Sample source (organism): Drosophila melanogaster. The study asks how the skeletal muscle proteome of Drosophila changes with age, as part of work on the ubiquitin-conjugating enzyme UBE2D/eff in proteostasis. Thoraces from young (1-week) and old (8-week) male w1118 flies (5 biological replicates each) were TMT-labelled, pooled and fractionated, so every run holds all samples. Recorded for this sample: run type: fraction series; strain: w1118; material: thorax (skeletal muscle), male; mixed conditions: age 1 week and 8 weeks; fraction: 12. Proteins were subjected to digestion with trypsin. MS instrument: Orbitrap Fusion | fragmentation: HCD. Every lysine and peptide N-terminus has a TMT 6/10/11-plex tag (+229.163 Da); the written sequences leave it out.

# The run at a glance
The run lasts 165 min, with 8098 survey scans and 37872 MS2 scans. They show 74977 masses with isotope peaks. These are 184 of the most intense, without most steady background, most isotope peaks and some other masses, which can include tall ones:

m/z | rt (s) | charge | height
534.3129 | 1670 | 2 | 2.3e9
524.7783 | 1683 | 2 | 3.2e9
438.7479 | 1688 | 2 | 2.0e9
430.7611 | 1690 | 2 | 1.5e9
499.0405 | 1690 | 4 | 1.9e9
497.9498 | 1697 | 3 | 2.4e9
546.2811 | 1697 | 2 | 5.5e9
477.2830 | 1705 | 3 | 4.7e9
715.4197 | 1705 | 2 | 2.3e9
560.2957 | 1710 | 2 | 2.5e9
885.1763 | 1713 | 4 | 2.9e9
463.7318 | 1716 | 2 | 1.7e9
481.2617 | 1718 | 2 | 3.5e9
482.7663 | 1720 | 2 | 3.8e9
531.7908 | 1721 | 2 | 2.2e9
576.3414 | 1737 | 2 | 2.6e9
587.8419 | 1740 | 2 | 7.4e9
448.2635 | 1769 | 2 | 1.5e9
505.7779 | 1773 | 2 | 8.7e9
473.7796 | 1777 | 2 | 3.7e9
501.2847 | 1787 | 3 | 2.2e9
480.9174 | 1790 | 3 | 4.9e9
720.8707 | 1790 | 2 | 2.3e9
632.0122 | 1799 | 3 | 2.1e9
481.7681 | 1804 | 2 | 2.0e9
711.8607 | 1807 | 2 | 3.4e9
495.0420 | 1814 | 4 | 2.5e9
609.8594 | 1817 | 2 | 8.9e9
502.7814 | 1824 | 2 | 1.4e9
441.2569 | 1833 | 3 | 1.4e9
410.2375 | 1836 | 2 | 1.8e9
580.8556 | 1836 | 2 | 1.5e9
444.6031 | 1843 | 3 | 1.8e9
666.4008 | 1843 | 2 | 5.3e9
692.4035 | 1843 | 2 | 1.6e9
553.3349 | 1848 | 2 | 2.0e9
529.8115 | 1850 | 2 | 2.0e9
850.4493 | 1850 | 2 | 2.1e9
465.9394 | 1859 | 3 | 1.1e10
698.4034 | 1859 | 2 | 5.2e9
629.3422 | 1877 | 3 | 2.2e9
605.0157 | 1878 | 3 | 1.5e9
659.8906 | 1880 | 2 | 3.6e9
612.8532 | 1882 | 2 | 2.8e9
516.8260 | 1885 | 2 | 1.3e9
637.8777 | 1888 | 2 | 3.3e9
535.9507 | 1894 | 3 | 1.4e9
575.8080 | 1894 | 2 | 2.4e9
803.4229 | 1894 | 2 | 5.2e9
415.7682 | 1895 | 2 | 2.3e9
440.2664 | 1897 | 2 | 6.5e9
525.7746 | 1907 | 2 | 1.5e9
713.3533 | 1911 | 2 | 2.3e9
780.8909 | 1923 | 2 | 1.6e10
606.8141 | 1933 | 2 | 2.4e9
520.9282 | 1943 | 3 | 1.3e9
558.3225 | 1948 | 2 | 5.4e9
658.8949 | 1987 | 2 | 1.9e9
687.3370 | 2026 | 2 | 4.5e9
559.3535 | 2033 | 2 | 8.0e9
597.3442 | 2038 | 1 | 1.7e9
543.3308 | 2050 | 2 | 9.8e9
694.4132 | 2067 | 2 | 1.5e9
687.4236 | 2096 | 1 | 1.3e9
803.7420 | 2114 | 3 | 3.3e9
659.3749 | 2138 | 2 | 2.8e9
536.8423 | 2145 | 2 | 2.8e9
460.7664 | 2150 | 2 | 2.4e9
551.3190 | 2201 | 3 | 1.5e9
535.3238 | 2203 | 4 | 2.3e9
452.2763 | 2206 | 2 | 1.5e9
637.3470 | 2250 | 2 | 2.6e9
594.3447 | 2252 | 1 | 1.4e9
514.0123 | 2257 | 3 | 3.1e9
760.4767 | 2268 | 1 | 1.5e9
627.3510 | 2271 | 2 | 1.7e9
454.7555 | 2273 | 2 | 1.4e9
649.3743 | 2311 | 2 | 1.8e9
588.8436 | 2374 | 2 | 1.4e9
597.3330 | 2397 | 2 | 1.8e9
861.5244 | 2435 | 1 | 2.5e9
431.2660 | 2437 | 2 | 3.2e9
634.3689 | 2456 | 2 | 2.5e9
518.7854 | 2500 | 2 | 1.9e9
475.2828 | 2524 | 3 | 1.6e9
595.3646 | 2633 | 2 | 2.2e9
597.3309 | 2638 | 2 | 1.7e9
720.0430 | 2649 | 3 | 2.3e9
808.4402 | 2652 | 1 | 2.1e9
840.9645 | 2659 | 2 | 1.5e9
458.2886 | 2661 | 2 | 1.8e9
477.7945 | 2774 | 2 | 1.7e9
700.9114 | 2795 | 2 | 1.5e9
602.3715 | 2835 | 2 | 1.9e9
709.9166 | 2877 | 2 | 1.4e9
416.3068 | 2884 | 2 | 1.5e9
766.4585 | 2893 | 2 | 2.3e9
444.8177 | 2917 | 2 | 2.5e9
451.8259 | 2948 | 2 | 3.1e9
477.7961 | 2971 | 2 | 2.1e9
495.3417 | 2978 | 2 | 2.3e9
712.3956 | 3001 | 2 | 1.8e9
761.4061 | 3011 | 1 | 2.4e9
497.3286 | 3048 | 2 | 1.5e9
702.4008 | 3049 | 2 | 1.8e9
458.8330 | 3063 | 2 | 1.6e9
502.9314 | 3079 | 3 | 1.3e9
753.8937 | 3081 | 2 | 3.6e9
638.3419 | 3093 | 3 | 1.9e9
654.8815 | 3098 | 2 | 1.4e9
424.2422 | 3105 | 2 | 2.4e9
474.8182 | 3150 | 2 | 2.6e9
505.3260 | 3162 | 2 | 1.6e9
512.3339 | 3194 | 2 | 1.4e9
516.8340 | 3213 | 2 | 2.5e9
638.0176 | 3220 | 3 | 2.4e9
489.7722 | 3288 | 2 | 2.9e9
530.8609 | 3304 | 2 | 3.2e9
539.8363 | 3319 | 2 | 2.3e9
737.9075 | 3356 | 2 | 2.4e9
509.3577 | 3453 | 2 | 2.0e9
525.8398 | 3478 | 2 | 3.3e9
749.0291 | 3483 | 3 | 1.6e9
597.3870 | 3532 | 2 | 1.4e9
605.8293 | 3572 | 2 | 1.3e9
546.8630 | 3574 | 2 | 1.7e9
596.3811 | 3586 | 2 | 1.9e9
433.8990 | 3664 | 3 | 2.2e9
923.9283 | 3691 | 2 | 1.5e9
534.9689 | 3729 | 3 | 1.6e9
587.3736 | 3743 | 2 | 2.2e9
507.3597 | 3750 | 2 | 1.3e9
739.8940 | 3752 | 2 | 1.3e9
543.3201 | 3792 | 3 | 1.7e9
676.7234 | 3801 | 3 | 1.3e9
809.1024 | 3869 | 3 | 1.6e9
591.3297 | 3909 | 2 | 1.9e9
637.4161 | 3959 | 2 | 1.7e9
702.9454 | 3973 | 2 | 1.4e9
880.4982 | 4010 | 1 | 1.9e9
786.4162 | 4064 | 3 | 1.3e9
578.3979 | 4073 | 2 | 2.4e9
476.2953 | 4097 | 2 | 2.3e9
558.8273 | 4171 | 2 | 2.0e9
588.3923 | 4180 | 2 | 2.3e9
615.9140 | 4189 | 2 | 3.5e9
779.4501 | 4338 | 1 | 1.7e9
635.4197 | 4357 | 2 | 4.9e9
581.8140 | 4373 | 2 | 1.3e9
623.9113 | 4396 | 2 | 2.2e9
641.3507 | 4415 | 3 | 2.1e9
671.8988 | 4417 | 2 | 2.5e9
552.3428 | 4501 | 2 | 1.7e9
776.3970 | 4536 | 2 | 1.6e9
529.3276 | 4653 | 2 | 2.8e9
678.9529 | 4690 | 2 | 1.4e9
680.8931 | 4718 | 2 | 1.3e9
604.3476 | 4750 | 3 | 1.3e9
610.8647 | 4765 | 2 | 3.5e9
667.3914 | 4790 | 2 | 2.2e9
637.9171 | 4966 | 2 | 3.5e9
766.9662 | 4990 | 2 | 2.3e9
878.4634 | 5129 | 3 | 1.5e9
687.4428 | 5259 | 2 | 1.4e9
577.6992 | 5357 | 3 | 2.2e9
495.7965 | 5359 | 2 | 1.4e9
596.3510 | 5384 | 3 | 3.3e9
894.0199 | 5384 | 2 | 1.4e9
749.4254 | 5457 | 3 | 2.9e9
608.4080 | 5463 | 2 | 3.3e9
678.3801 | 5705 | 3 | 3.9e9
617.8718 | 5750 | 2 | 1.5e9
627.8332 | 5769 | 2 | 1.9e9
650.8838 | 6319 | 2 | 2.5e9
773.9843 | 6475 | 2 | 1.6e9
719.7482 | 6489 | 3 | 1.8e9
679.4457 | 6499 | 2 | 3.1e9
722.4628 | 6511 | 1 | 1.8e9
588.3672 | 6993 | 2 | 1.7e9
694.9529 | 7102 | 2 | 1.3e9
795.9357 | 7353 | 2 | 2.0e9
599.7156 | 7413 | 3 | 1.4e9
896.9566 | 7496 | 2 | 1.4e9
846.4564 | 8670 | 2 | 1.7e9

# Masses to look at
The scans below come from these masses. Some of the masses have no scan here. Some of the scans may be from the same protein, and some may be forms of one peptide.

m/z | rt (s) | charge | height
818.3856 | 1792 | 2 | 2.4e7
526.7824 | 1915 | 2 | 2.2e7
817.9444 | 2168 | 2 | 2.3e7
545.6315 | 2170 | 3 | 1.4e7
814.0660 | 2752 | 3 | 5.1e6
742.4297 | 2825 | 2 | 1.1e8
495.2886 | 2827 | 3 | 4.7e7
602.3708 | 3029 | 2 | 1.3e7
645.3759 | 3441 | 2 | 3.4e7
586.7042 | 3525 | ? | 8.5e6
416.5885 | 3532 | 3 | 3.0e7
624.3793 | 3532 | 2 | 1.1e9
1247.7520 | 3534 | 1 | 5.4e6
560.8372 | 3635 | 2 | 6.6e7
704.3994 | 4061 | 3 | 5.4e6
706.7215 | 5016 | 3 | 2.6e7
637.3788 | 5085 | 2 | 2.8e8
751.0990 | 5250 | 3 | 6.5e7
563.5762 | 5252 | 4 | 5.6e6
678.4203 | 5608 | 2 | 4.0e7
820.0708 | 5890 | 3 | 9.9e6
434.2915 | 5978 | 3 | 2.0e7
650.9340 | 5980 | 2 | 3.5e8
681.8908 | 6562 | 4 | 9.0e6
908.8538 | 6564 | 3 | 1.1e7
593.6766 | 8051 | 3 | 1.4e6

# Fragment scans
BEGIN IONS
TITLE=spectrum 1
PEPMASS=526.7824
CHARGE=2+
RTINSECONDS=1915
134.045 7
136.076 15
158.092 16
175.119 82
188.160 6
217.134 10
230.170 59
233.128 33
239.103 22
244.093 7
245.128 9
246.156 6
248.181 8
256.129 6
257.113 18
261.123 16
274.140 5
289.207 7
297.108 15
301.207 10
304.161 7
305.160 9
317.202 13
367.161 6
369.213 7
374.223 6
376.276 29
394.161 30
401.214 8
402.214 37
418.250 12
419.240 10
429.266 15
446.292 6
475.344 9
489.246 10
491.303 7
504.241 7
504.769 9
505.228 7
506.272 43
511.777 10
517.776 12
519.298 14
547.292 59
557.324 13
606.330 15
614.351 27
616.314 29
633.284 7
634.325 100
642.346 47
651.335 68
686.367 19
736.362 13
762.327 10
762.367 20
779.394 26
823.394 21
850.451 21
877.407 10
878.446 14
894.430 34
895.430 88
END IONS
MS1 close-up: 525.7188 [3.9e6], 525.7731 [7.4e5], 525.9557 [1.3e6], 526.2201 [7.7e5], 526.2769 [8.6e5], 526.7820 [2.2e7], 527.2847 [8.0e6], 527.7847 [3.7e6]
Annotation:
- y1, 175.12
- y3, 419.24
- y4, 506.27
- y6, 736.36
- b1, 317.20
- b2, 418.25
- b3, 547.29
- b4, 634.33
- b6, 878.45
- y1-17, 158.09
- y2-17, 305.16
- y3-17, 402.21
- y4-17, 489.25
- y4-17(2+), 245.13
- b4-18, 616.31
- a1, 289.21
- a3, 519.30
- a4, 606.33
- a6, 850.45
- precursor-18(2+), 517.78
- intact tag, 230.17
Call: STESPFR
Match confidence: 0.95

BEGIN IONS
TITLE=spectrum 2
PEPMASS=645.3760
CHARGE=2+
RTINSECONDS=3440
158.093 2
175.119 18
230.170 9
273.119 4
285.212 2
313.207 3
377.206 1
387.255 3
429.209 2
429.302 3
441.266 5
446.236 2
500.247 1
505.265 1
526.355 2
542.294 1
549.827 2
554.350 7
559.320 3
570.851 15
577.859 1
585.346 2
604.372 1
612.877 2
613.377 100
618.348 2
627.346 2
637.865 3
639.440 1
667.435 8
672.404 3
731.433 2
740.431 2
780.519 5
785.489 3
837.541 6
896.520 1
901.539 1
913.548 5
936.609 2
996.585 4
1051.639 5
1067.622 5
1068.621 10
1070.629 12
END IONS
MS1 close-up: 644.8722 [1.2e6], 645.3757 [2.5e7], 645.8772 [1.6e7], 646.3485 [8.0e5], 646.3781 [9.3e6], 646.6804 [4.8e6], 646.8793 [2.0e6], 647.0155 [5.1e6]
Annotation:
- y1, 175.12
- y4, 446.24
- y5, 559.32
- y6, 672.40
- y7, 785.49
- y8, 913.55
- b1, 377.21
- b2, 505.27
- b3, 618.35
- b4, 731.43
- b6, 901.54
- y1-17, 158.09
- y2-17, 273.12
- y4-17, 429.21
- y5-17, 542.29
- y8-17, 896.52
- b2-64, 441.27
- b3-64, 554.35
- b4-64, 667.44
- b5-64, 780.52
- b6-64, 837.54
- b7-64, 936.61
- b8-64, 1051.64
- precursor-64(2+), 613.38
- intact tag, 230.17
Call: M(ox)QIILGVDR
Match confidence: 0.99

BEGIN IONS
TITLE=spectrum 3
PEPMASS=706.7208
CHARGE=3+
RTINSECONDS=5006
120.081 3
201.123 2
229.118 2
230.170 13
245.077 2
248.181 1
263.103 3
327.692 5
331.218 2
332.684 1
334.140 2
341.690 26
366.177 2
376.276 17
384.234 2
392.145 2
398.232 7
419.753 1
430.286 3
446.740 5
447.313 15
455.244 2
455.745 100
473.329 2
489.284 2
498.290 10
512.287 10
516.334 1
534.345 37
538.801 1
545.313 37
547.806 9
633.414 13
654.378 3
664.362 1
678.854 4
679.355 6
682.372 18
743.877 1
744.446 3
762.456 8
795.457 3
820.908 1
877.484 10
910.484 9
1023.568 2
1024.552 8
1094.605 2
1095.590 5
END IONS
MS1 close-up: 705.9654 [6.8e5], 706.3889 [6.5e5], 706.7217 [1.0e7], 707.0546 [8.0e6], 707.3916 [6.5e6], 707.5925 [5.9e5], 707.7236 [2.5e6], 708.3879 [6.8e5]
Annotation:
- y1, 376.28
- y2, 447.31
- y3, 534.35
- y4, 633.41
- y5, 762.46
- y6, 877.48
- y7, 1024.55
- y8, 1095.59
- b1, 331.22
- b2, 430.29
- b3, 545.31
- b4, 682.37
- b4(2+), 341.69
- b5, 795.46
- b5(2+), 398.23
- b6, 910.48
- b6(2+), 455.75
- b7, 1023.57
- b7(2+), 512.29
- b8, 1094.61
- b8(2+), 547.81
- b10(2+), 678.85
- y3-18, 516.33
- y5-18, 744.45
- b4-18, 664.36
- b4-18(2+), 332.68
- b6-18(2+), 446.74
- b8-18(2+), 538.80
- a4, 654.38
- int LD-28, 201.12
- int LD, 229.12
- int DE, 245.08
- int FD, 263.10
- int AFD, 334.14
- int DHL, 366.18
- int FDE, 392.15
- imm. F, 120.08
- intact tag, 230.17
- b10(2+) M+1, 679.36
Call: TVDHLDIAFDEVSAK
Match confidence: 0.99

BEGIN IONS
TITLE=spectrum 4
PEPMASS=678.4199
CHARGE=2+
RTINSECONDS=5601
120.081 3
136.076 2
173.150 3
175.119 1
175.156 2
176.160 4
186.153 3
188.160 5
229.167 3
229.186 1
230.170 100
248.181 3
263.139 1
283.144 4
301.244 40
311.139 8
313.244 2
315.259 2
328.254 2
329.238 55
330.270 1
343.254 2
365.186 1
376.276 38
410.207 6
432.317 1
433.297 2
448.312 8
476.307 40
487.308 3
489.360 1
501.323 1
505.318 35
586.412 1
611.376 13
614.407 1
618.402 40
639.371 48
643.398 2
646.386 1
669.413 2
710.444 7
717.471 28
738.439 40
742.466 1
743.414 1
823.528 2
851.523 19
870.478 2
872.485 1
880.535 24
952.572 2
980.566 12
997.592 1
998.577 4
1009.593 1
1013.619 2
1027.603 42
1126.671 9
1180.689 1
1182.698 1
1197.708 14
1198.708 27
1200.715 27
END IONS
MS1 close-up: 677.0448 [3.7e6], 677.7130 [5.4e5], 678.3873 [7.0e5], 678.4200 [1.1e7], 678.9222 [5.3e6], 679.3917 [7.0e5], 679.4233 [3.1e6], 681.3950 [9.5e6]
Annotation:
- y1, 376.28
- y2, 505.32
- y3, 618.40
- y4, 717.47
- y5, 880.54
- y6, 1027.60
- b1, 329.24
- b2, 476.31
- b3, 639.37
- b4, 738.44
- b5, 851.52
- b6, 980.57
- y2-18, 487.31
- y6-18, 1009.59
- a1, 301.24
- a2, 448.31
- a3, 611.38
- a4, 710.44
- a5, 823.53
- a6, 952.57
- precursor-18(2+), 669.41
- int YV, 263.14
- int FY-28, 283.14
- int FY, 311.14
- int FYV, 410.21
- imm. F, 120.08
- imm. Y, 136.08
- intact tag, 230.17
Call: VFYVIEK
Match confidence: 0.99

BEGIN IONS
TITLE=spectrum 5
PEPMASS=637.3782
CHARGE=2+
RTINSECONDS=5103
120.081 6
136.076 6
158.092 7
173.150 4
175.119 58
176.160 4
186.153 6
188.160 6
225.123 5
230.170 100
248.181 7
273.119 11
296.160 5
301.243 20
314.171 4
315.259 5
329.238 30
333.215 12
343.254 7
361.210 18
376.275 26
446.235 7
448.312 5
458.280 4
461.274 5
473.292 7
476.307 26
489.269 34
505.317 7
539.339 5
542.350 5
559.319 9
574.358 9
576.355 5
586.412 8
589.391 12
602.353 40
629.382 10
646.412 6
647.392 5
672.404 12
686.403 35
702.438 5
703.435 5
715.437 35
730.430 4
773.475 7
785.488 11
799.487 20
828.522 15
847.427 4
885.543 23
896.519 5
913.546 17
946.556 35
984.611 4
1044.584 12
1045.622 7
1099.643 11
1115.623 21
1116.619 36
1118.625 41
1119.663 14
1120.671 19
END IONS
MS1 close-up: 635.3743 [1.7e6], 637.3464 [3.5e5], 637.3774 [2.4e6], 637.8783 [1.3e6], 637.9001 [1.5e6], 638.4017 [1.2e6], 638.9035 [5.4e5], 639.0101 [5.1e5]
Relative to scan 2, this peptide measures about 16.00 Da lighter. Recurring here: scan 2's y1, y4, y5, y6, y7 and y8. Shifted by that mass: that scan's b1 to 361.21, b2 to 489.27, b3 to 602.35, b4 to 715.44, b6 to 885.54.
Annotation:
- y1, 175.12
- y4, 446.24
- y5, 559.32
- y6, 672.40
- y7, 785.49
- y8, 913.55
- b1, 361.21
- b2, 489.27
- b3, 602.35
- b4, 715.44
- b5, 828.52
- b6, 885.54
- b7, 984.61
- b8, 1099.64
- y1-17, 158.09
- y2-17, 273.12
- y8-17, 896.52
- a1, 333.22
- a2, 461.27
- a3, 574.36
- intact tag, 230.17
Call: MQIILGVDR
Match confidence: 0.99

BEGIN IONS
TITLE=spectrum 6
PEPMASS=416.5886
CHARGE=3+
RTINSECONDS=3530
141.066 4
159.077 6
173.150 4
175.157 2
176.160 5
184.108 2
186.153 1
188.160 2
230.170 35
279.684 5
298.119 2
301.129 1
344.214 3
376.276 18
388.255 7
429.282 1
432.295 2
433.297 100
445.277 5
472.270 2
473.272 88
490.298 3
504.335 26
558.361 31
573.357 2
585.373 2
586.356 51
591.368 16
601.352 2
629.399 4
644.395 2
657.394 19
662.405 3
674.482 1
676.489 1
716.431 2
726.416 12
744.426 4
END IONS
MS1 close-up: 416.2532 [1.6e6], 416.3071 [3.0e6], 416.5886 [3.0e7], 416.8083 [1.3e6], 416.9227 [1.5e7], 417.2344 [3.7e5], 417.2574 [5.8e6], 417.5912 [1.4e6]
Annotation:
- y1, 376.28
- y2, 433.30
- y3, 504.34
- y4, 591.37
- y5, 662.41
- b2, 473.27
- b3, 586.36
- b4, 657.39
- b5, 744.43
- y4-18, 573.36
- y5-18, 644.40
- b5-18, 726.42
- a1, 388.26
- a2, 445.28
- a3, 558.36
- a4, 629.40
- a5, 716.43
- int AS-18, 141.07
- int AS, 159.08
- intact tag, 230.17
Call: WGIASAGK
Match confidence: 0.99

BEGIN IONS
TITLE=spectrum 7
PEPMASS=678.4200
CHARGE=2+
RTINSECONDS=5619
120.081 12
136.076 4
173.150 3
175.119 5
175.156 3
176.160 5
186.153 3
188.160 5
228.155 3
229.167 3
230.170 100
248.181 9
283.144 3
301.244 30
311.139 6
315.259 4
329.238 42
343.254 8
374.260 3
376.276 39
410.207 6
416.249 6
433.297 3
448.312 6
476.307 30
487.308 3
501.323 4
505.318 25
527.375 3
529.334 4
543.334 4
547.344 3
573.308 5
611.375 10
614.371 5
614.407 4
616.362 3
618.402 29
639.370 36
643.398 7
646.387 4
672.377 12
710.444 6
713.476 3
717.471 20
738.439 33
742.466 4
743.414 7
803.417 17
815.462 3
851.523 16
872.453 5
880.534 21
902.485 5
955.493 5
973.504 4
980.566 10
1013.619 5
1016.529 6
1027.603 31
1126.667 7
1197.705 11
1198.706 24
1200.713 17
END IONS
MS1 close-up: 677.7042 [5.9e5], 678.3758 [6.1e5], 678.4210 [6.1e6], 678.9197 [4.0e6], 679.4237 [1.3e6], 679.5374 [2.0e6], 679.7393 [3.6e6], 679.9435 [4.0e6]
The same precursor as scan 4 and at about the same time. Recurring here: scan 4's b5, b6, y1, y2, y3, y4, y5 and y6.
Annotation:
- y1, 376.28
- y2, 505.32
- y3, 618.40
- y4, 717.47
- y5, 880.53
- y6, 1027.60
- b1, 329.24
- b2, 476.31
- b3, 639.37
- b4, 738.44
- b5, 851.52
- b6, 980.57
- y2-18, 487.31
- a1, 301.24
- a2, 448.31
- a3, 611.38
- a4, 710.44
- int FY-28, 283.14
- int FY, 311.14
- int FYV, 410.21
- imm. F, 120.08
- imm. Y, 136.08
- intact tag, 230.17
Call: VFYVIEK
Match confidence: 0.99

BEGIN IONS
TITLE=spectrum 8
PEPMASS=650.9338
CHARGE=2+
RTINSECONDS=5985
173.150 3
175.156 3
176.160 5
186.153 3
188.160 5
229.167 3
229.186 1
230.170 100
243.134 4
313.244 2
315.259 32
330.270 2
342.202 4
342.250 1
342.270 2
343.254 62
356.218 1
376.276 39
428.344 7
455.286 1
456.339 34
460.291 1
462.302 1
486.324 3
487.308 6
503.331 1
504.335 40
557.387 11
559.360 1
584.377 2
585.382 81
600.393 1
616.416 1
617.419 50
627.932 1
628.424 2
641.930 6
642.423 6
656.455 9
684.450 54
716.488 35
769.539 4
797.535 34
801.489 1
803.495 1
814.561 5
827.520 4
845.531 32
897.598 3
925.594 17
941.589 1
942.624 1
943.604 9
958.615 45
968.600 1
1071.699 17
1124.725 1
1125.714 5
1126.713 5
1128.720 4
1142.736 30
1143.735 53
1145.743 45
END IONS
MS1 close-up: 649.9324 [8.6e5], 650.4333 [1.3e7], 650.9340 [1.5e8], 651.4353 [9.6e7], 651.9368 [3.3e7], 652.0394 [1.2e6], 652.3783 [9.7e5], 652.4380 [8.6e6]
Annotation:
- y1, 376.28
- y2, 504.34
- y3, 617.42
- y4, 716.49
- y5, 845.53
- y6, 958.62
- b1, 343.25
- b2, 456.34
- b3, 585.38
- b4, 684.45
- b5, 797.54
- b6, 925.59
- y2-18, 486.32
- y2-17, 487.31
- y3-17, 600.39
- y5-18, 827.52
- y6-17, 941.59
- a1, 315.26
- a2, 428.34
- a3, 557.39
- a4, 656.46
- a5, 769.54
- a6, 897.60
- precursor-18(2+), 641.93
- precursor-17(2+), 642.42
- int LE, 243.13
- int LEV, 342.20
- int LEVL, 455.29
- intact tag, 230.17
Call: LLEVLQK
Match confidence: 0.75
Also possible: LLEVIQK (confidence 0.20)

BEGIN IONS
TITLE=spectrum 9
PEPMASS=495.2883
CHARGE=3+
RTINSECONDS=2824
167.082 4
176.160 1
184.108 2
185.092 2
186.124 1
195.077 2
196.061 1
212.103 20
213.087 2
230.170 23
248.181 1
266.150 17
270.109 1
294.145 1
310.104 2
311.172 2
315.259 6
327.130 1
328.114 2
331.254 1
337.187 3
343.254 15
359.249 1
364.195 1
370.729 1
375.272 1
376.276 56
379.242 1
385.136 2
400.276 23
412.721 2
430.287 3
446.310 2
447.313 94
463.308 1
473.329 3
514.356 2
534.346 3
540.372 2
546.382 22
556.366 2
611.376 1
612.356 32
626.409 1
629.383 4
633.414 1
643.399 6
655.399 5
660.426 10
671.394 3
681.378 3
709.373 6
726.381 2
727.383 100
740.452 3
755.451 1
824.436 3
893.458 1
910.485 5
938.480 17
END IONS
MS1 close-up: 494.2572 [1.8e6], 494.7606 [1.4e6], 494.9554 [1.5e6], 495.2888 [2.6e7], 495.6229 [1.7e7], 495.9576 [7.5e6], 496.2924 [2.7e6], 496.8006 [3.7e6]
Annotation:
- y1, 376.28
- y2, 447.31
- y3, 546.38
- y4, 660.43
- y5(2+), 379.24
- b1, 343.25
- b2, 400.28
- b4, 612.36
- b5, 727.38
- b6, 824.44
- b7, 938.48
- y1-17, 359.25
- y2-17, 430.29
- y4-17, 643.40
- y5-17, 740.45
- y5-17(2+), 370.73
- b5-18, 709.37
- a1, 315.26
- a7, 910.49
- int PN-28, 184.11
- int PD-28, 185.09
- int PN, 212.10
- int PD, 213.09
- int GPD, 270.11
- int PNV, 311.17
- int DPN, 327.13
- int PDD, 328.11
- int GPDD, 385.14
- intact tag, 230.17
Call: LGPDDPNVAK
Match confidence: 0.99

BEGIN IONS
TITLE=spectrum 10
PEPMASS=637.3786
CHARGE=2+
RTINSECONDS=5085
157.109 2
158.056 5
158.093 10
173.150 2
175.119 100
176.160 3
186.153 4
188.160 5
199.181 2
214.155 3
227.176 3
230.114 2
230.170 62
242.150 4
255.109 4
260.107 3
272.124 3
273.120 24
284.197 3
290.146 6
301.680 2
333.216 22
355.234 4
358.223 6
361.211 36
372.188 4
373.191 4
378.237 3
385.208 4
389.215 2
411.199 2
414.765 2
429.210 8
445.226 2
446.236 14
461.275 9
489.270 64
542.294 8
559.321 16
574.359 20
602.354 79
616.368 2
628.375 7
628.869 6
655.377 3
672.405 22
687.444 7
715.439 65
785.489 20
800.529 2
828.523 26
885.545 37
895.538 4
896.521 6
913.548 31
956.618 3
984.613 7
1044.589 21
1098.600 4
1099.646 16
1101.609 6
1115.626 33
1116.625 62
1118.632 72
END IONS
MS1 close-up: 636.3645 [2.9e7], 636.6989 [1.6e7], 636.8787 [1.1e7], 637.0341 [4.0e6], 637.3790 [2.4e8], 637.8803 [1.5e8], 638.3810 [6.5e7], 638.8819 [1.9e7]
Same precursor as scan 5 and at about the same time. Shared peaks include that scan's b7, b8, y1, y4, y5, y6, y7 and y8.
Annotation:
- y1, 175.12
- y2, 290.15
- y3, 389.22
- y4, 446.24
- y5, 559.32
- y6, 672.41
- y7, 785.49
- y8, 913.55
- b1, 361.21
- b2, 489.27
- b3, 602.35
- b4, 715.44
- b5, 828.52
- b6, 885.55
- b7, 984.61
- b8, 1099.65
- y1-18, 157.11
- y1-17, 158.09
- y2-17, 273.12
- y3-17, 372.19
- y4-17, 429.21
- y5-17, 542.29
- y6-17, 655.38
- y8-18, 895.54
- y8-17, 896.52
- a1, 333.22
- a2, 461.28
- a3, 574.36
- a4, 687.44
- a5, 800.53
- a7, 956.62
- precursor-18(2+), 628.38
- precursor-17(2+), 628.87
- int II-28, 199.18
- int QI-28, 214.16
- int II, 227.18
- int QI, 242.15
- int GVD, 272.12
- int ILG, 284.20
- int QII, 355.23
- int LGVD, 385.21
- intact tag, 230.17
Call: MQIILGVDR
Match confidence: 0.99

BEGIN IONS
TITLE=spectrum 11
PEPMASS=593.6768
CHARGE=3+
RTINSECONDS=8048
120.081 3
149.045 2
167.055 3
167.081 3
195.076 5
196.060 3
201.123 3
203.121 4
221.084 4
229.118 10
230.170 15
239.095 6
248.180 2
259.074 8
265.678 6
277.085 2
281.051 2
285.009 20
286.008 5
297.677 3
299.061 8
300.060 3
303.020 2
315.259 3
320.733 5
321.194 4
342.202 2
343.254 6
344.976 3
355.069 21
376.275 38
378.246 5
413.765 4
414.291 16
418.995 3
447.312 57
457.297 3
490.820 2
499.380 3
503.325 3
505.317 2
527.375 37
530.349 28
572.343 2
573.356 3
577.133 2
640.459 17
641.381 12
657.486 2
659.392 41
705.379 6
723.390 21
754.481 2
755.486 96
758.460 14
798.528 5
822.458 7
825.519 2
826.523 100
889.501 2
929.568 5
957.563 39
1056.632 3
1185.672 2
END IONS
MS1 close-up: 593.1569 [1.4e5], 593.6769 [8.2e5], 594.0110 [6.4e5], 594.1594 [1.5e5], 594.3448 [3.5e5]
Annotation:
- y1, 376.28
- y2, 447.31
- y3(2+), 297.68
- y4, 723.39
- y5, 822.46
- b1, 343.25
- b2, 414.29
- b3, 527.38
- b4, 640.46
- b5, 755.49
- b6, 826.52
- b7, 957.56
- b8, 1056.63
- b9, 1185.67
- y3-64, 530.35
- y3-64(2+), 265.68
- y4-64, 659.39
- y4-18, 705.38
- y5-64, 758.46
- y6-64, 889.50
- a1, 315.26
- a3, 499.38
- a6, 798.53
- a7, 929.57
- precursor-64(3+), 572.34
- int LD-28, 201.12
- int LD, 229.12
- int EM(ox)-18, 259.07
- int EM(ox), 277.09
- int LLD, 342.20
- intact tag, 230.17
Call: LALLDAMVEM(ox)AK
Match confidence: 0.99

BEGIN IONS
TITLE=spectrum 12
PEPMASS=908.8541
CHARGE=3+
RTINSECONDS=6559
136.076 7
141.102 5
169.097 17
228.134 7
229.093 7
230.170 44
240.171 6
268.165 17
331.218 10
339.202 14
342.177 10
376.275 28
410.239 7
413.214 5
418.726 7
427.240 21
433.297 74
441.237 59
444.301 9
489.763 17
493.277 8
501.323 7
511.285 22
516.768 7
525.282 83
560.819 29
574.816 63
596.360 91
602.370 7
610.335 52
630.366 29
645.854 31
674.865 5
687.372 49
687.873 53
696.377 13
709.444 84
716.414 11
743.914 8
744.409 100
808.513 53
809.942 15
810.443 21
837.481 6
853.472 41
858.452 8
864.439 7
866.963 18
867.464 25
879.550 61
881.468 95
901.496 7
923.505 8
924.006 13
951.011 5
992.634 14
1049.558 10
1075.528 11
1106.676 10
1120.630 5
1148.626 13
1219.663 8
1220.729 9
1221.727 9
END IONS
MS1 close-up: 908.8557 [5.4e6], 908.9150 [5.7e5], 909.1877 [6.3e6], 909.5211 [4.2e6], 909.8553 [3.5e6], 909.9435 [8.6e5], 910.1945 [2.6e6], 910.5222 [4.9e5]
Annotation:
- y1, 376.28
- y2, 433.30
- y3, 596.36
- y4, 709.44
- y5, 808.51
- y6, 879.55
- y7, 992.63
- y8, 1106.68
- y9, 1220.73
- b1, 331.22
- b2, 444.30
- b3, 501.32
- b4, 630.37
- b5, 744.41
- b6, 881.47
- b6(2+), 441.24
- b7(2+), 489.76
- b8, 1049.56
- b8(2+), 525.28
- b9, 1148.63
- b9(2+), 574.82
- b10, 1219.66
- b10(2+), 610.34
- b11(2+), 645.85
- b12(2+), 696.38
- b14(2+), 809.94
- b15(2+), 866.96
- b16(2+), 923.51
- b6-17, 864.44
- b8-17(2+), 516.77
- b12-18(2+), 687.37
- b13-18(2+), 743.91
- b15-17(2+), 858.45
- a4, 602.37
- a5, 716.41
- a6, 853.47
- a9, 1120.63
- int PA-28, 141.10
- int PA, 169.10
- int LN, 228.13
- int NN, 229.09
- int PAV, 268.17
- int PAVA, 339.20
- int LNN, 342.18
- int PAVAA, 410.24
- int NNLA, 413.21
- int PAVAAT, 511.29
- imm. Y, 136.08
- intact tag, 230.17
- b12-18(2+) M+1, 687.87
- b14(2+) M+1, 810.44
- b15(2+) M+1, 867.46
- b16(2+) M+1, 924.01
- y9 M+1, 1221.73
Call: TLGENHPAVAATLNNLAVLYGK
Match confidence: 0.99

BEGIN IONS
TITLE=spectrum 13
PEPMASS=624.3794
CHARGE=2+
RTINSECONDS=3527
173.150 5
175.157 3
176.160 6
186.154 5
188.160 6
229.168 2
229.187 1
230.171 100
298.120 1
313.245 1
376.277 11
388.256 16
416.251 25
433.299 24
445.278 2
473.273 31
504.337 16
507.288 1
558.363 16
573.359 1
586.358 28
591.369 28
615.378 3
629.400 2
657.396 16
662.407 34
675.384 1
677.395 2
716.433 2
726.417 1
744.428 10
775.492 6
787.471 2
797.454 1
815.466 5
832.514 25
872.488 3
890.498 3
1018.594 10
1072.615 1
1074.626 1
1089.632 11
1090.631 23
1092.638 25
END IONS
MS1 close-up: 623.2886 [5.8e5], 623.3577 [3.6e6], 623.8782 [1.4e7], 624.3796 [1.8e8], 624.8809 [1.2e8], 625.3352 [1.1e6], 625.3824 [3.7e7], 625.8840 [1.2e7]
The same neutral mass as scan 6, at another charge and at about the same time. The peaks in common include scan 6's b3, b4, b5, y1, y2, y3, y4 and y5.
Annotation:
- y1, 376.28
- y2, 433.30
- y3, 504.34
- y4, 591.37
- y5, 662.41
- y6, 775.49
- y7, 832.51
- b1, 416.25
- b2, 473.27
- b3, 586.36
- b4, 657.40
- b5, 744.43
- b6, 815.47
- b7, 872.49
- y4-18, 573.36
- b5-18, 726.42
- b6-18, 797.45
- a1, 388.26
- a2, 445.28
- a3, 558.36
- a4, 629.40
- a5, 716.43
- a6, 787.47
- precursor-18(2+), 615.38
- intact tag, 230.17
Call: WGIASAGK
Match confidence: 0.99

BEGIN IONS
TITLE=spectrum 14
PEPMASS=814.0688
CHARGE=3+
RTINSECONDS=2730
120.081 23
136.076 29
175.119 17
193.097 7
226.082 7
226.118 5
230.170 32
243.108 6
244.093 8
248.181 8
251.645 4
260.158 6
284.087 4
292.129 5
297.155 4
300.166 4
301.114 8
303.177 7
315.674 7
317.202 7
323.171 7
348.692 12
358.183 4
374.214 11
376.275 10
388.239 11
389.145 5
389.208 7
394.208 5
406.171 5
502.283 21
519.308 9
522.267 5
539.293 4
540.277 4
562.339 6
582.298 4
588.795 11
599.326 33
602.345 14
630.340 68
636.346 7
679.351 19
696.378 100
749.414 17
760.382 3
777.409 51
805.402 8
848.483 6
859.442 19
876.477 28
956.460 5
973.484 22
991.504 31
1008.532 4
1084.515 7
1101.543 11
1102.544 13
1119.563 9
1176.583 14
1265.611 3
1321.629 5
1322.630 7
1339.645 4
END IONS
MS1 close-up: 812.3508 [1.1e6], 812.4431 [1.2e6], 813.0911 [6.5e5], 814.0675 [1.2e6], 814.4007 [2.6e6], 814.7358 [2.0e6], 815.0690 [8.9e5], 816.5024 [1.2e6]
Annotation:
- y1, 175.12
- y2, 303.18
- y3, 374.21
- y5, 599.33
- y5(2+), 300.17
- y6, 696.38
- y6(2+), 348.69
- y7, 859.44
- y8, 973.48
- y9, 1101.54
- y11, 1321.63
- b1, 317.20
- b2, 388.24
- b3, 502.28
- b4, 630.34
- b5, 777.41
- b6, 876.48
- b7, 991.50
- b8, 1119.56
- b9, 1176.58
- b10, 1339.65
- y5-17, 582.30
- y6-17, 679.35
- y8-17, 956.46
- y9-17, 1084.52
- b5-17, 760.38
- b8-17, 1102.54
- b10-17, 1322.63
- a4, 602.35
- a5, 749.41
- a6, 848.48
- int PQ, 226.12
- int NQ, 243.11
- int DQ, 244.09
- int YQ, 292.13
- int PQA, 297.16
- int DQG, 301.11
- int PPQ, 323.17
- int PPQA, 394.21
- int YQN, 406.17
- int PPQAQ, 522.27
- imm. F, 120.08
- imm. Y, 136.08
- intact tag, 230.17
Call: SANQFVDQGYQNYPPQAQR
Match confidence: 0.99

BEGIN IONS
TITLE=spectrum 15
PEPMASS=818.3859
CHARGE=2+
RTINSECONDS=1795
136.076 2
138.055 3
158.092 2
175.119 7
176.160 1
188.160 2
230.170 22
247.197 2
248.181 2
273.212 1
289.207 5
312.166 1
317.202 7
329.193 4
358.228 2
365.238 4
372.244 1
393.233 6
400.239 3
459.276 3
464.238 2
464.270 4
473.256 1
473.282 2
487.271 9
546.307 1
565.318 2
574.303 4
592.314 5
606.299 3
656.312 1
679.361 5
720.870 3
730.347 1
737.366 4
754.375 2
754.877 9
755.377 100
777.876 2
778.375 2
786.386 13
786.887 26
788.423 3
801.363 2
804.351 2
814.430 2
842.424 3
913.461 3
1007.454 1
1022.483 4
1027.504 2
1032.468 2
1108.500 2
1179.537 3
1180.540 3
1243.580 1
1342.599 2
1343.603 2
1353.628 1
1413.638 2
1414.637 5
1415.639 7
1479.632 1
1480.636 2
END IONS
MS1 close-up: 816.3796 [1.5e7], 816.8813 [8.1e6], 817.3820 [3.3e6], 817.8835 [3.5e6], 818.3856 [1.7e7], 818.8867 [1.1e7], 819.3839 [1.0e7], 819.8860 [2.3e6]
Annotation:
- y1, 175.12
- b1, 393.23
- b2, 464.27
- b3, 565.32
- b4, 679.36
- b5, 842.42
- b6, 913.46
- b7, 1027.50
- b9, 1243.58
- y1-17, 158.09
- y3-64, 329.19
- y7-64, 730.35
- y9-64, 1007.45
- y10-64, 1108.50
- y11-64, 1179.54
- a1, 365.24
- a5, 814.43
- precursor-64(2+), 786.39
- imm. Y, 136.08
- intact tag, 230.17
- y11-64 M+1, 1180.54
Call: YATNYANSEAM(ox)R
Match confidence: 0.90

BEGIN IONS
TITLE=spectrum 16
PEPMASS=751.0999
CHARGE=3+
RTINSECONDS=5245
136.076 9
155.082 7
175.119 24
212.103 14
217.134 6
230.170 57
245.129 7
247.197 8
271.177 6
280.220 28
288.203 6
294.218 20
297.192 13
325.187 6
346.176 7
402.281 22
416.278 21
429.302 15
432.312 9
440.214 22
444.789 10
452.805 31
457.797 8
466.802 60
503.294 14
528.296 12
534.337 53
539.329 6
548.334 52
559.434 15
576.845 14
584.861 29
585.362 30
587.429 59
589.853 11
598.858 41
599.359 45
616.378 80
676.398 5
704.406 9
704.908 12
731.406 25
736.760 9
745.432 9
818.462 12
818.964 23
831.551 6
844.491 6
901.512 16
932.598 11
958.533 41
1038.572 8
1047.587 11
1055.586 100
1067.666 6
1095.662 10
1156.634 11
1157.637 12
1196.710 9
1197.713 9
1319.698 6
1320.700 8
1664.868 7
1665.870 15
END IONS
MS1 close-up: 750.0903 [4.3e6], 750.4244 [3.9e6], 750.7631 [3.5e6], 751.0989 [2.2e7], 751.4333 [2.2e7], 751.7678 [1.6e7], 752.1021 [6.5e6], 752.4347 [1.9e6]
Annotation:
- y1, 175.12
- y2, 288.20
- y4, 503.29
- y5, 616.38
- y6, 731.41
- y7, 844.49
- y8, 901.51
- y9, 958.53
- y10, 1055.59
- y10(2+), 528.30
- y11, 1156.63
- y12, 1319.70
- y15, 1664.87
- b1, 587.43
- b1(2+), 294.22
- b3, 831.55
- b3(2+), 416.28
- b4, 932.60
- b4(2+), 466.80
- b5, 1095.66
- b5(2+), 548.33
- b6, 1196.71
- b6(2+), 598.86
- b9(2+), 704.41
- b11(2+), 818.46
- y2-17, 271.18
- b4-18(2+), 457.80
- b5-18(2+), 539.33
- b6-18(2+), 589.85
- a1, 559.43
- a5, 1067.67
- precursor-17(3+), 745.43
- int PG, 155.08
- int PGG, 212.10
- int PF-28, 217.13
- int PF, 245.13
- int PGGI, 325.19
- int PFT, 346.18
- int PGGID, 440.21
- imm. Y, 136.08
- intact tag, 230.17
- b6(2+) M+1, 599.36
- b9(2+) M+1, 704.91
- b11(2+) M+1, 818.96
- y11 M+1, 1157.64
- b6 M+1, 1197.71
- y12 M+1, 1320.70
Call: KPFTYTPGGIDLSQIR
Match confidence: 0.99

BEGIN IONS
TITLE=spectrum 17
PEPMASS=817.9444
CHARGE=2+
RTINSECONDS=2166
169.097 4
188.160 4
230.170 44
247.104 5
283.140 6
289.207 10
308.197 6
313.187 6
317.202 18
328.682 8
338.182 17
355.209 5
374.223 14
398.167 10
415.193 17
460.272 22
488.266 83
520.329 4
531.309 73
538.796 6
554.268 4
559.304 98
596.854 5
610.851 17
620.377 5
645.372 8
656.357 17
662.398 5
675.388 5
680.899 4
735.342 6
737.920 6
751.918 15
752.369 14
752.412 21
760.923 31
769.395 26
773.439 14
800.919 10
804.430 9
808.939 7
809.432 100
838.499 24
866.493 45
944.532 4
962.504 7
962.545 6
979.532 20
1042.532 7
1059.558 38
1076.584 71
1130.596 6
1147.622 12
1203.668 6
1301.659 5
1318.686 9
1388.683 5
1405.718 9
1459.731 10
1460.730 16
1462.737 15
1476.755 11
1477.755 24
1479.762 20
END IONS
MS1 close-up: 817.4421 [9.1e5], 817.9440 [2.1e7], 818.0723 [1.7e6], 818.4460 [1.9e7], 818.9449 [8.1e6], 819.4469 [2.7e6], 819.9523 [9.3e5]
Annotation:
- y2, 247.10
- y4, 415.19
- y7, 769.40
- y9, 979.53
- y10, 1076.58
- y10(2+), 538.80
- y11, 1147.62
- y13, 1318.69
- b1, 317.20
- b2, 374.22
- b3, 488.27
- b4, 559.30
- b5, 656.36
- b7, 866.49
- b10(2+), 610.85
- b13(2+), 751.92
- y4-17, 398.17
- y5-17, 554.27
- y7-17, 752.37
- y9-17, 962.50
- y10-17, 1059.56
- y11-17, 1130.60
- y13-17, 1301.66
- b10-17, 1203.67
- a1, 289.21
- a3, 460.27
- a4, 531.31
- a7, 838.50
- precursor-18(2+), 808.94
- precursor-17(2+), 809.43
- int AP, 169.10
- int NAP, 283.14
- int PPL, 308.20
- int PTR, 355.21
- int PPLPTR, 662.40
- intact tag, 230.17
Call: SGNAPPLPTRPANN
Match confidence: 0.99

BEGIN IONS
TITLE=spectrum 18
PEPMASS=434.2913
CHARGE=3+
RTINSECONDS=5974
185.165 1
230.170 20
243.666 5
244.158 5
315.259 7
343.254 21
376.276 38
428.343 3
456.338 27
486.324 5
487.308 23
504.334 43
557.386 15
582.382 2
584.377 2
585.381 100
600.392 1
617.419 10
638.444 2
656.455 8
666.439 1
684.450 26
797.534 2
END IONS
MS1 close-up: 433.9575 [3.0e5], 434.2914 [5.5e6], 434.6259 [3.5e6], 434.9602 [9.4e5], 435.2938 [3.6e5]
Annotation:
- y1, 376.28
- y2, 504.33
- y3, 617.42
- b1, 343.25
- b2, 456.34
- b3, 585.38
- b4, 684.45
- b5, 797.53
- y2-18, 486.32
- y2-17, 487.31
- y2-17(2+), 244.16
- y3-17, 600.39
- b4-18, 666.44
- a1, 315.26
- a2, 428.34
- a3, 557.39
- a4, 656.46
- intact tag, 230.17
Call: LLEVLQK
Match confidence: 0.75
Also possible: LLEVIQK (confidence 0.20)

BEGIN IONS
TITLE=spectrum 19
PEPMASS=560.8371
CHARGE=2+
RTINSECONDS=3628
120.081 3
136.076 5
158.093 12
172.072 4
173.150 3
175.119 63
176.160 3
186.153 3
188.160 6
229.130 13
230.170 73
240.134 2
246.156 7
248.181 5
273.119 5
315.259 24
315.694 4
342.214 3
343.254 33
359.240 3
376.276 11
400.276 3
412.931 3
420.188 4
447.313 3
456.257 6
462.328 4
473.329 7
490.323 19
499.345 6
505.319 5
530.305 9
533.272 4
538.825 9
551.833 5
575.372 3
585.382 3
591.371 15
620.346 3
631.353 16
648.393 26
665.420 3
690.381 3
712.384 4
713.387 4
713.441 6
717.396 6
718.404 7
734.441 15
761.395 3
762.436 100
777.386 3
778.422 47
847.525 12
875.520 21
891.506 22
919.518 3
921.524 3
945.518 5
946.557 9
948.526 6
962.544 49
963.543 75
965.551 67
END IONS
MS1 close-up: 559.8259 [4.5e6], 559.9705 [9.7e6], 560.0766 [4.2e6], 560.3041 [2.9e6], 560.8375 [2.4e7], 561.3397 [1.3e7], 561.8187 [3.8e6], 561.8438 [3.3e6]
Annotation:
- y1, 175.12
- y2, 246.16
- y3, 359.24
- y5, 530.31
- y6, 631.35
- y7, 778.42
- b1, 343.25
- b2, 490.32
- b3, 591.37
- b4, 648.39
- b5, 762.44
- b6, 875.52
- b7, 946.56
- y1-17, 158.09
- y2-17, 229.13
- y3-17, 342.21
- y4-17, 456.26
- y7-17, 761.40
- a1, 315.26
- a2, 462.33
- a5, 734.44
- a6, 847.53
- precursor-18(2+), 551.83
- int GN, 172.07
- int TGN, 273.12
- int FTGN, 420.19
- imm. F, 120.08
- intact tag, 230.17
Call: LFTGNIAR
Match confidence: 0.99

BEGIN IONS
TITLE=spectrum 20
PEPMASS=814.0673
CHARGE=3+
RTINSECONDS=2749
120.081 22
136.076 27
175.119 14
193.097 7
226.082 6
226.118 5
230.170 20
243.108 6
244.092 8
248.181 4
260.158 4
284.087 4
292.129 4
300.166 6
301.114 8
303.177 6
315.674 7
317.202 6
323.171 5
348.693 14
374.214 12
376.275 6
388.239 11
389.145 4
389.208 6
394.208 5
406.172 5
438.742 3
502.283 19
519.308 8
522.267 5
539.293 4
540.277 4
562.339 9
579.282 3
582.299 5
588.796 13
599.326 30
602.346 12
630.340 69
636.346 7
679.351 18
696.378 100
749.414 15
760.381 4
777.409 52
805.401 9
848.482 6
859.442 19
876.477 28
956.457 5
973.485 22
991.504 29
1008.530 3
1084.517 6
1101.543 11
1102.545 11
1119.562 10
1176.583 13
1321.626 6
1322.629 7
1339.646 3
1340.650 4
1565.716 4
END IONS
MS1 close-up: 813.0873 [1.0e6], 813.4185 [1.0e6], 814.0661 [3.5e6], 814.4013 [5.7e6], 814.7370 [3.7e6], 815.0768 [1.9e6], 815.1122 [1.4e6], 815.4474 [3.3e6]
The same precursor as scan 14 and at about the same time. Recurring here: scan 14's y5, y5(2+), y6, y6(2+), y7, y8, y9 and y11.
Annotation:
- y1, 175.12
- y2, 303.18
- y3, 374.21
- y5, 599.33
- y5(2+), 300.17
- y6, 696.38
- y6(2+), 348.69
- y7, 859.44
- y8, 973.49
- y9, 1101.54
- y11, 1321.63
- b1, 317.20
- b2, 388.24
- b3, 502.28
- b4, 630.34
- b5, 777.41
- b6, 876.48
- b7, 991.50
- b8, 1119.56
- b9, 1176.58
- b10, 1339.65
- y5-17, 582.30
- y6-17, 679.35
- y8-17, 956.46
- y9-17, 1084.52
- b5-17, 760.38
- b8-17, 1102.55
- b10-17, 1322.63
- a4, 602.35
- a5, 749.41
- a6, 848.48
- int PQ, 226.12
- int NQ, 243.11
- int DQ, 244.09
- int YQ, 292.13
- int DQG, 301.11
- int PPQ, 323.17
- int PPQA, 394.21
- int YQN, 406.17
- int PPQAQ, 522.27
- imm. F, 120.08
- imm. Y, 136.08
- intact tag, 230.17
- b10 M+1, 1340.65
Call: SANQFVDQGYQNYPPQAQR
Match confidence: 0.99

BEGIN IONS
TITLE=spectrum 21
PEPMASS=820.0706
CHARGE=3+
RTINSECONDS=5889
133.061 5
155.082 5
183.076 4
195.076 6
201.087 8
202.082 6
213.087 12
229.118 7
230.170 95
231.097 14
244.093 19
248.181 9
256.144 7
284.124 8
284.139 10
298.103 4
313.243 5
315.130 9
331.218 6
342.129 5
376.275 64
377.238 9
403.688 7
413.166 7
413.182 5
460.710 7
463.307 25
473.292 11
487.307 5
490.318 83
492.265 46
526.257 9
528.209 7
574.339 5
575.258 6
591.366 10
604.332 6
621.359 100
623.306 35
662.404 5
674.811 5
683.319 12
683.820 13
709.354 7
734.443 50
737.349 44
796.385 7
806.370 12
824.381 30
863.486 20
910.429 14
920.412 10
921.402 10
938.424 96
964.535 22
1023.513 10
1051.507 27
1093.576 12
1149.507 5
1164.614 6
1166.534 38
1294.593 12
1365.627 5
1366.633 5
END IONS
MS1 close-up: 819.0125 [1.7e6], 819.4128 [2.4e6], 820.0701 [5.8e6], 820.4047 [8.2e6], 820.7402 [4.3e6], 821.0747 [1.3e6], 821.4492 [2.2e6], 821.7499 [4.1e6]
Annotation:
- y1, 376.28
- y2, 490.32
- y3, 621.36
- y4, 734.44
- y5, 863.49
- y6, 964.54
- y7, 1093.58
- y8, 1164.61
- b1, 377.24
- b2, 492.27
- b3, 623.31
- b4, 737.35
- b5, 824.38
- b6, 938.42
- b7, 1051.51
- b8, 1166.53
- b9, 1294.59
- b10, 1365.63
- y2-17, 473.29
- y3-17, 604.33
- b5-18, 806.37
- b6-18, 920.41
- b6-17, 921.40
- b8-17, 1149.51
- a4, 709.35
- a5, 796.39
- a6, 910.43
- a7, 1023.51
- int AE-18, 183.08
- int AE, 201.09
- int NS, 202.08
- int ET-18, 213.09
- int ID, 229.12
- int ET, 231.10
- int DQ, 244.09
- int DQA, 315.13
- intact tag, 230.17
- b10 M+1, 1366.63
Call: FDMNSNIDQAETEIMNK
Match confidence: 0.99

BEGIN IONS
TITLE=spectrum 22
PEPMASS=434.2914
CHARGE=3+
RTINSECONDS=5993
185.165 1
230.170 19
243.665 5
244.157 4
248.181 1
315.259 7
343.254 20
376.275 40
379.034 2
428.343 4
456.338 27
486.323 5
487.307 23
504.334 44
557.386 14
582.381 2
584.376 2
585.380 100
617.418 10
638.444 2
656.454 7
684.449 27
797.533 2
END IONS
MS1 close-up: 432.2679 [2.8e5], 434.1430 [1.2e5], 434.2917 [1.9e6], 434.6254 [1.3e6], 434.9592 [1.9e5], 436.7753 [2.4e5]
Annotation:
- y1, 376.28
- y2, 504.33
- y3, 617.42
- b1, 343.25
- b2, 456.34
- b3, 585.38
- b4, 684.45
- b5, 797.53
- y2-18, 486.32
- y2-17, 487.31
- y2-17(2+), 244.16
- a1, 315.26
- a2, 428.34
- a3, 557.39
- a4, 656.45
- intact tag, 230.17
Call: LLEVLQK
Match confidence: 0.75
Also possible: LLEVIQK (confidence 0.20)

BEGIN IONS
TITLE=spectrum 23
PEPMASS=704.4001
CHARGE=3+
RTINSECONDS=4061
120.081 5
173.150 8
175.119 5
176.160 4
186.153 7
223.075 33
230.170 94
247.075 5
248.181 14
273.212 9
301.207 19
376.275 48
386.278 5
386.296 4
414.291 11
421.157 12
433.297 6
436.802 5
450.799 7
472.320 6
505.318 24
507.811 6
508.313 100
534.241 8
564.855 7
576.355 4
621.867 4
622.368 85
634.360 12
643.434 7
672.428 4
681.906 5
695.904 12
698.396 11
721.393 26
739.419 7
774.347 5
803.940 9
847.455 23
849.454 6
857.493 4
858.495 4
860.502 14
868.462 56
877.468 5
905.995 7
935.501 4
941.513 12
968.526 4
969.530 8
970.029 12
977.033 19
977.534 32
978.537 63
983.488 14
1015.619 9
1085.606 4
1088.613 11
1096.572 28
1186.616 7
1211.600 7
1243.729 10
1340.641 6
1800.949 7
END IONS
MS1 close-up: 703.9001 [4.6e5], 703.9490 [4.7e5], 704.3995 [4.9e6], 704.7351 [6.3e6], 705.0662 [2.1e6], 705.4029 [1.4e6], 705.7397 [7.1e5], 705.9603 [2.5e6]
Annotation:
- y1, 376.28
- y2, 505.32
- y3, 634.36
- y4, 721.39
- y5, 868.46
- y6, 983.49
- y7, 1096.57
- y8, 1211.60
- y9, 1340.64
- y10(2+), 849.45
- y11(2+), 906.00
- b1, 301.21
- b2, 414.29
- b3(2+), 386.28
- b4(2+), 450.80
- b5, 1015.62
- b5(2+), 508.31
- b6(2+), 564.86
- b7, 1243.73
- b7(2+), 622.37
- b8(2+), 695.90
- b9(2+), 739.42
- b10(2+), 803.94
- a1, 273.21
- a2, 386.30
- precursor-18(3+), 698.40
- imm. F, 120.08
- intact tag, 230.17
Call: AIKEDLDFSEEK
Match confidence: 0.99

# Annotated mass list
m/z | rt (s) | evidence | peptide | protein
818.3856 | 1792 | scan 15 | YATNYANSEAM(ox)R | Trans-1,2-dihydrobenzene-1,2-diol dehydrogenase (Q9VQB4)
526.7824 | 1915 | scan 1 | STESPFR | Uncharacterized protein, isoform G (A8DYZ9)
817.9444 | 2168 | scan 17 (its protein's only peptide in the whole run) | SGNAPPLPTRPANN | Synj (rests on one peptide)
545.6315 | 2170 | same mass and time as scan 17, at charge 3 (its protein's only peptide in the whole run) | SGNAPPLPTRPANN | Synj (rests on one peptide)
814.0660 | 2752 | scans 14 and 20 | SANQFVDQGYQNYPPQAQR | Uncharacterized protein, isoform G (A8DYZ9)
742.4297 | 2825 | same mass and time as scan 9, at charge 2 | LGPDDPNVAK | Klc
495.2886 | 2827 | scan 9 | LGPDDPNVAK | Klc
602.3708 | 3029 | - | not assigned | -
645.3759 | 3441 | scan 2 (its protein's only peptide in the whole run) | M(ox)QIILGVDR | Tps1 (rests on one peptide)
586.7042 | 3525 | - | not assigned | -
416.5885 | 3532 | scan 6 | WGIASAGK | Trans-1,2-dihydrobenzene-1,2-diol dehydrogenase (Q9VQB4)
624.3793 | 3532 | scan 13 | WGIASAGK | Trans-1,2-dihydrobenzene-1,2-diol dehydrogenase (Q9VQB4)
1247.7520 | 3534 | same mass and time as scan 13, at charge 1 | WGIASAGK | Trans-1,2-dihydrobenzene-1,2-diol dehydrogenase (Q9VQB4)
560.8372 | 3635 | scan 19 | LFTGNIAR | SmydA-9
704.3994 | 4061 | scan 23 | AIKEDLDFSEEK | Klc
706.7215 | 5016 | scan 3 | TVDHLDIAFDEVSAK | rdgBbeta
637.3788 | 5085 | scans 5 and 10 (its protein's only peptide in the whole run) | MQIILGVDR | Tps1 (rests on one peptide)
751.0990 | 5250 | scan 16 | KPFTYTPGGIDLSQIR | Uncharacterized protein, isoform G (A8DYZ9)
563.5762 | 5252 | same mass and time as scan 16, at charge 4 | KPFTYTPGGIDLSQIR | Uncharacterized protein, isoform G (A8DYZ9)
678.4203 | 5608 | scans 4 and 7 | VFYVIEK | rdgBbeta
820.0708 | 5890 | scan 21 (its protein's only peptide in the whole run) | FDMNSNIDQAETEIMNK | AT24407p (Q9VPK3) (rests on one peptide)
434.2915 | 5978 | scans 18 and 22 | LLEVLQK (I or L uncertain) | SmydA-9
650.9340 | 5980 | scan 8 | LLEVLQK (I or L uncertain) | SmydA-9
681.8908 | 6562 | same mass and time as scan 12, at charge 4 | TLGENHPAVAATLNNLAVLYGK | Klc
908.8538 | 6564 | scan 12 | TLGENHPAVAATLNNLAVLYGK | Klc
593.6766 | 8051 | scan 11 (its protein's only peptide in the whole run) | LALLDAMVEM(ox)AK | Cyp4g1 (rests on one peptide)

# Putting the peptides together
- Scans 1, 14, 16 and 20: 3 peptides of Uncharacterized protein, isoform G (Dmel\CG44085, A8DYZ9). These scans cover residues 34-49, 328-334 and 698-716 of its 942 residues.
- Scans 3, 4 and 7: 2 peptides of Cytoplasmic phosphatidylinositol transfer protein 1 (rdgBbeta, Q9U9P7). These scans cover residues 80-86 and 136-150 of its 273 residues.
- Scans 6, 13 and 15: 2 peptides of Trans-1,2-dihydrobenzene-1,2-diol dehydrogenase (Dmel\CG3609, Q9VQB4). These scans cover residues 7-14 and 276-287 of its 335 residues.
- Scans 8, 18, 19 and 22: 2 peptides of RE62495p (SmydA-9, Q8SYH2). These scans cover residues 256-263 and 462-468 of its 500 residues.
- Scans 9, 12 and 23: 3 peptides of Kinesin light chain (Klc, P46824). These scans cover residues 261-282, 346-355 and 493-504 of its 508 residues.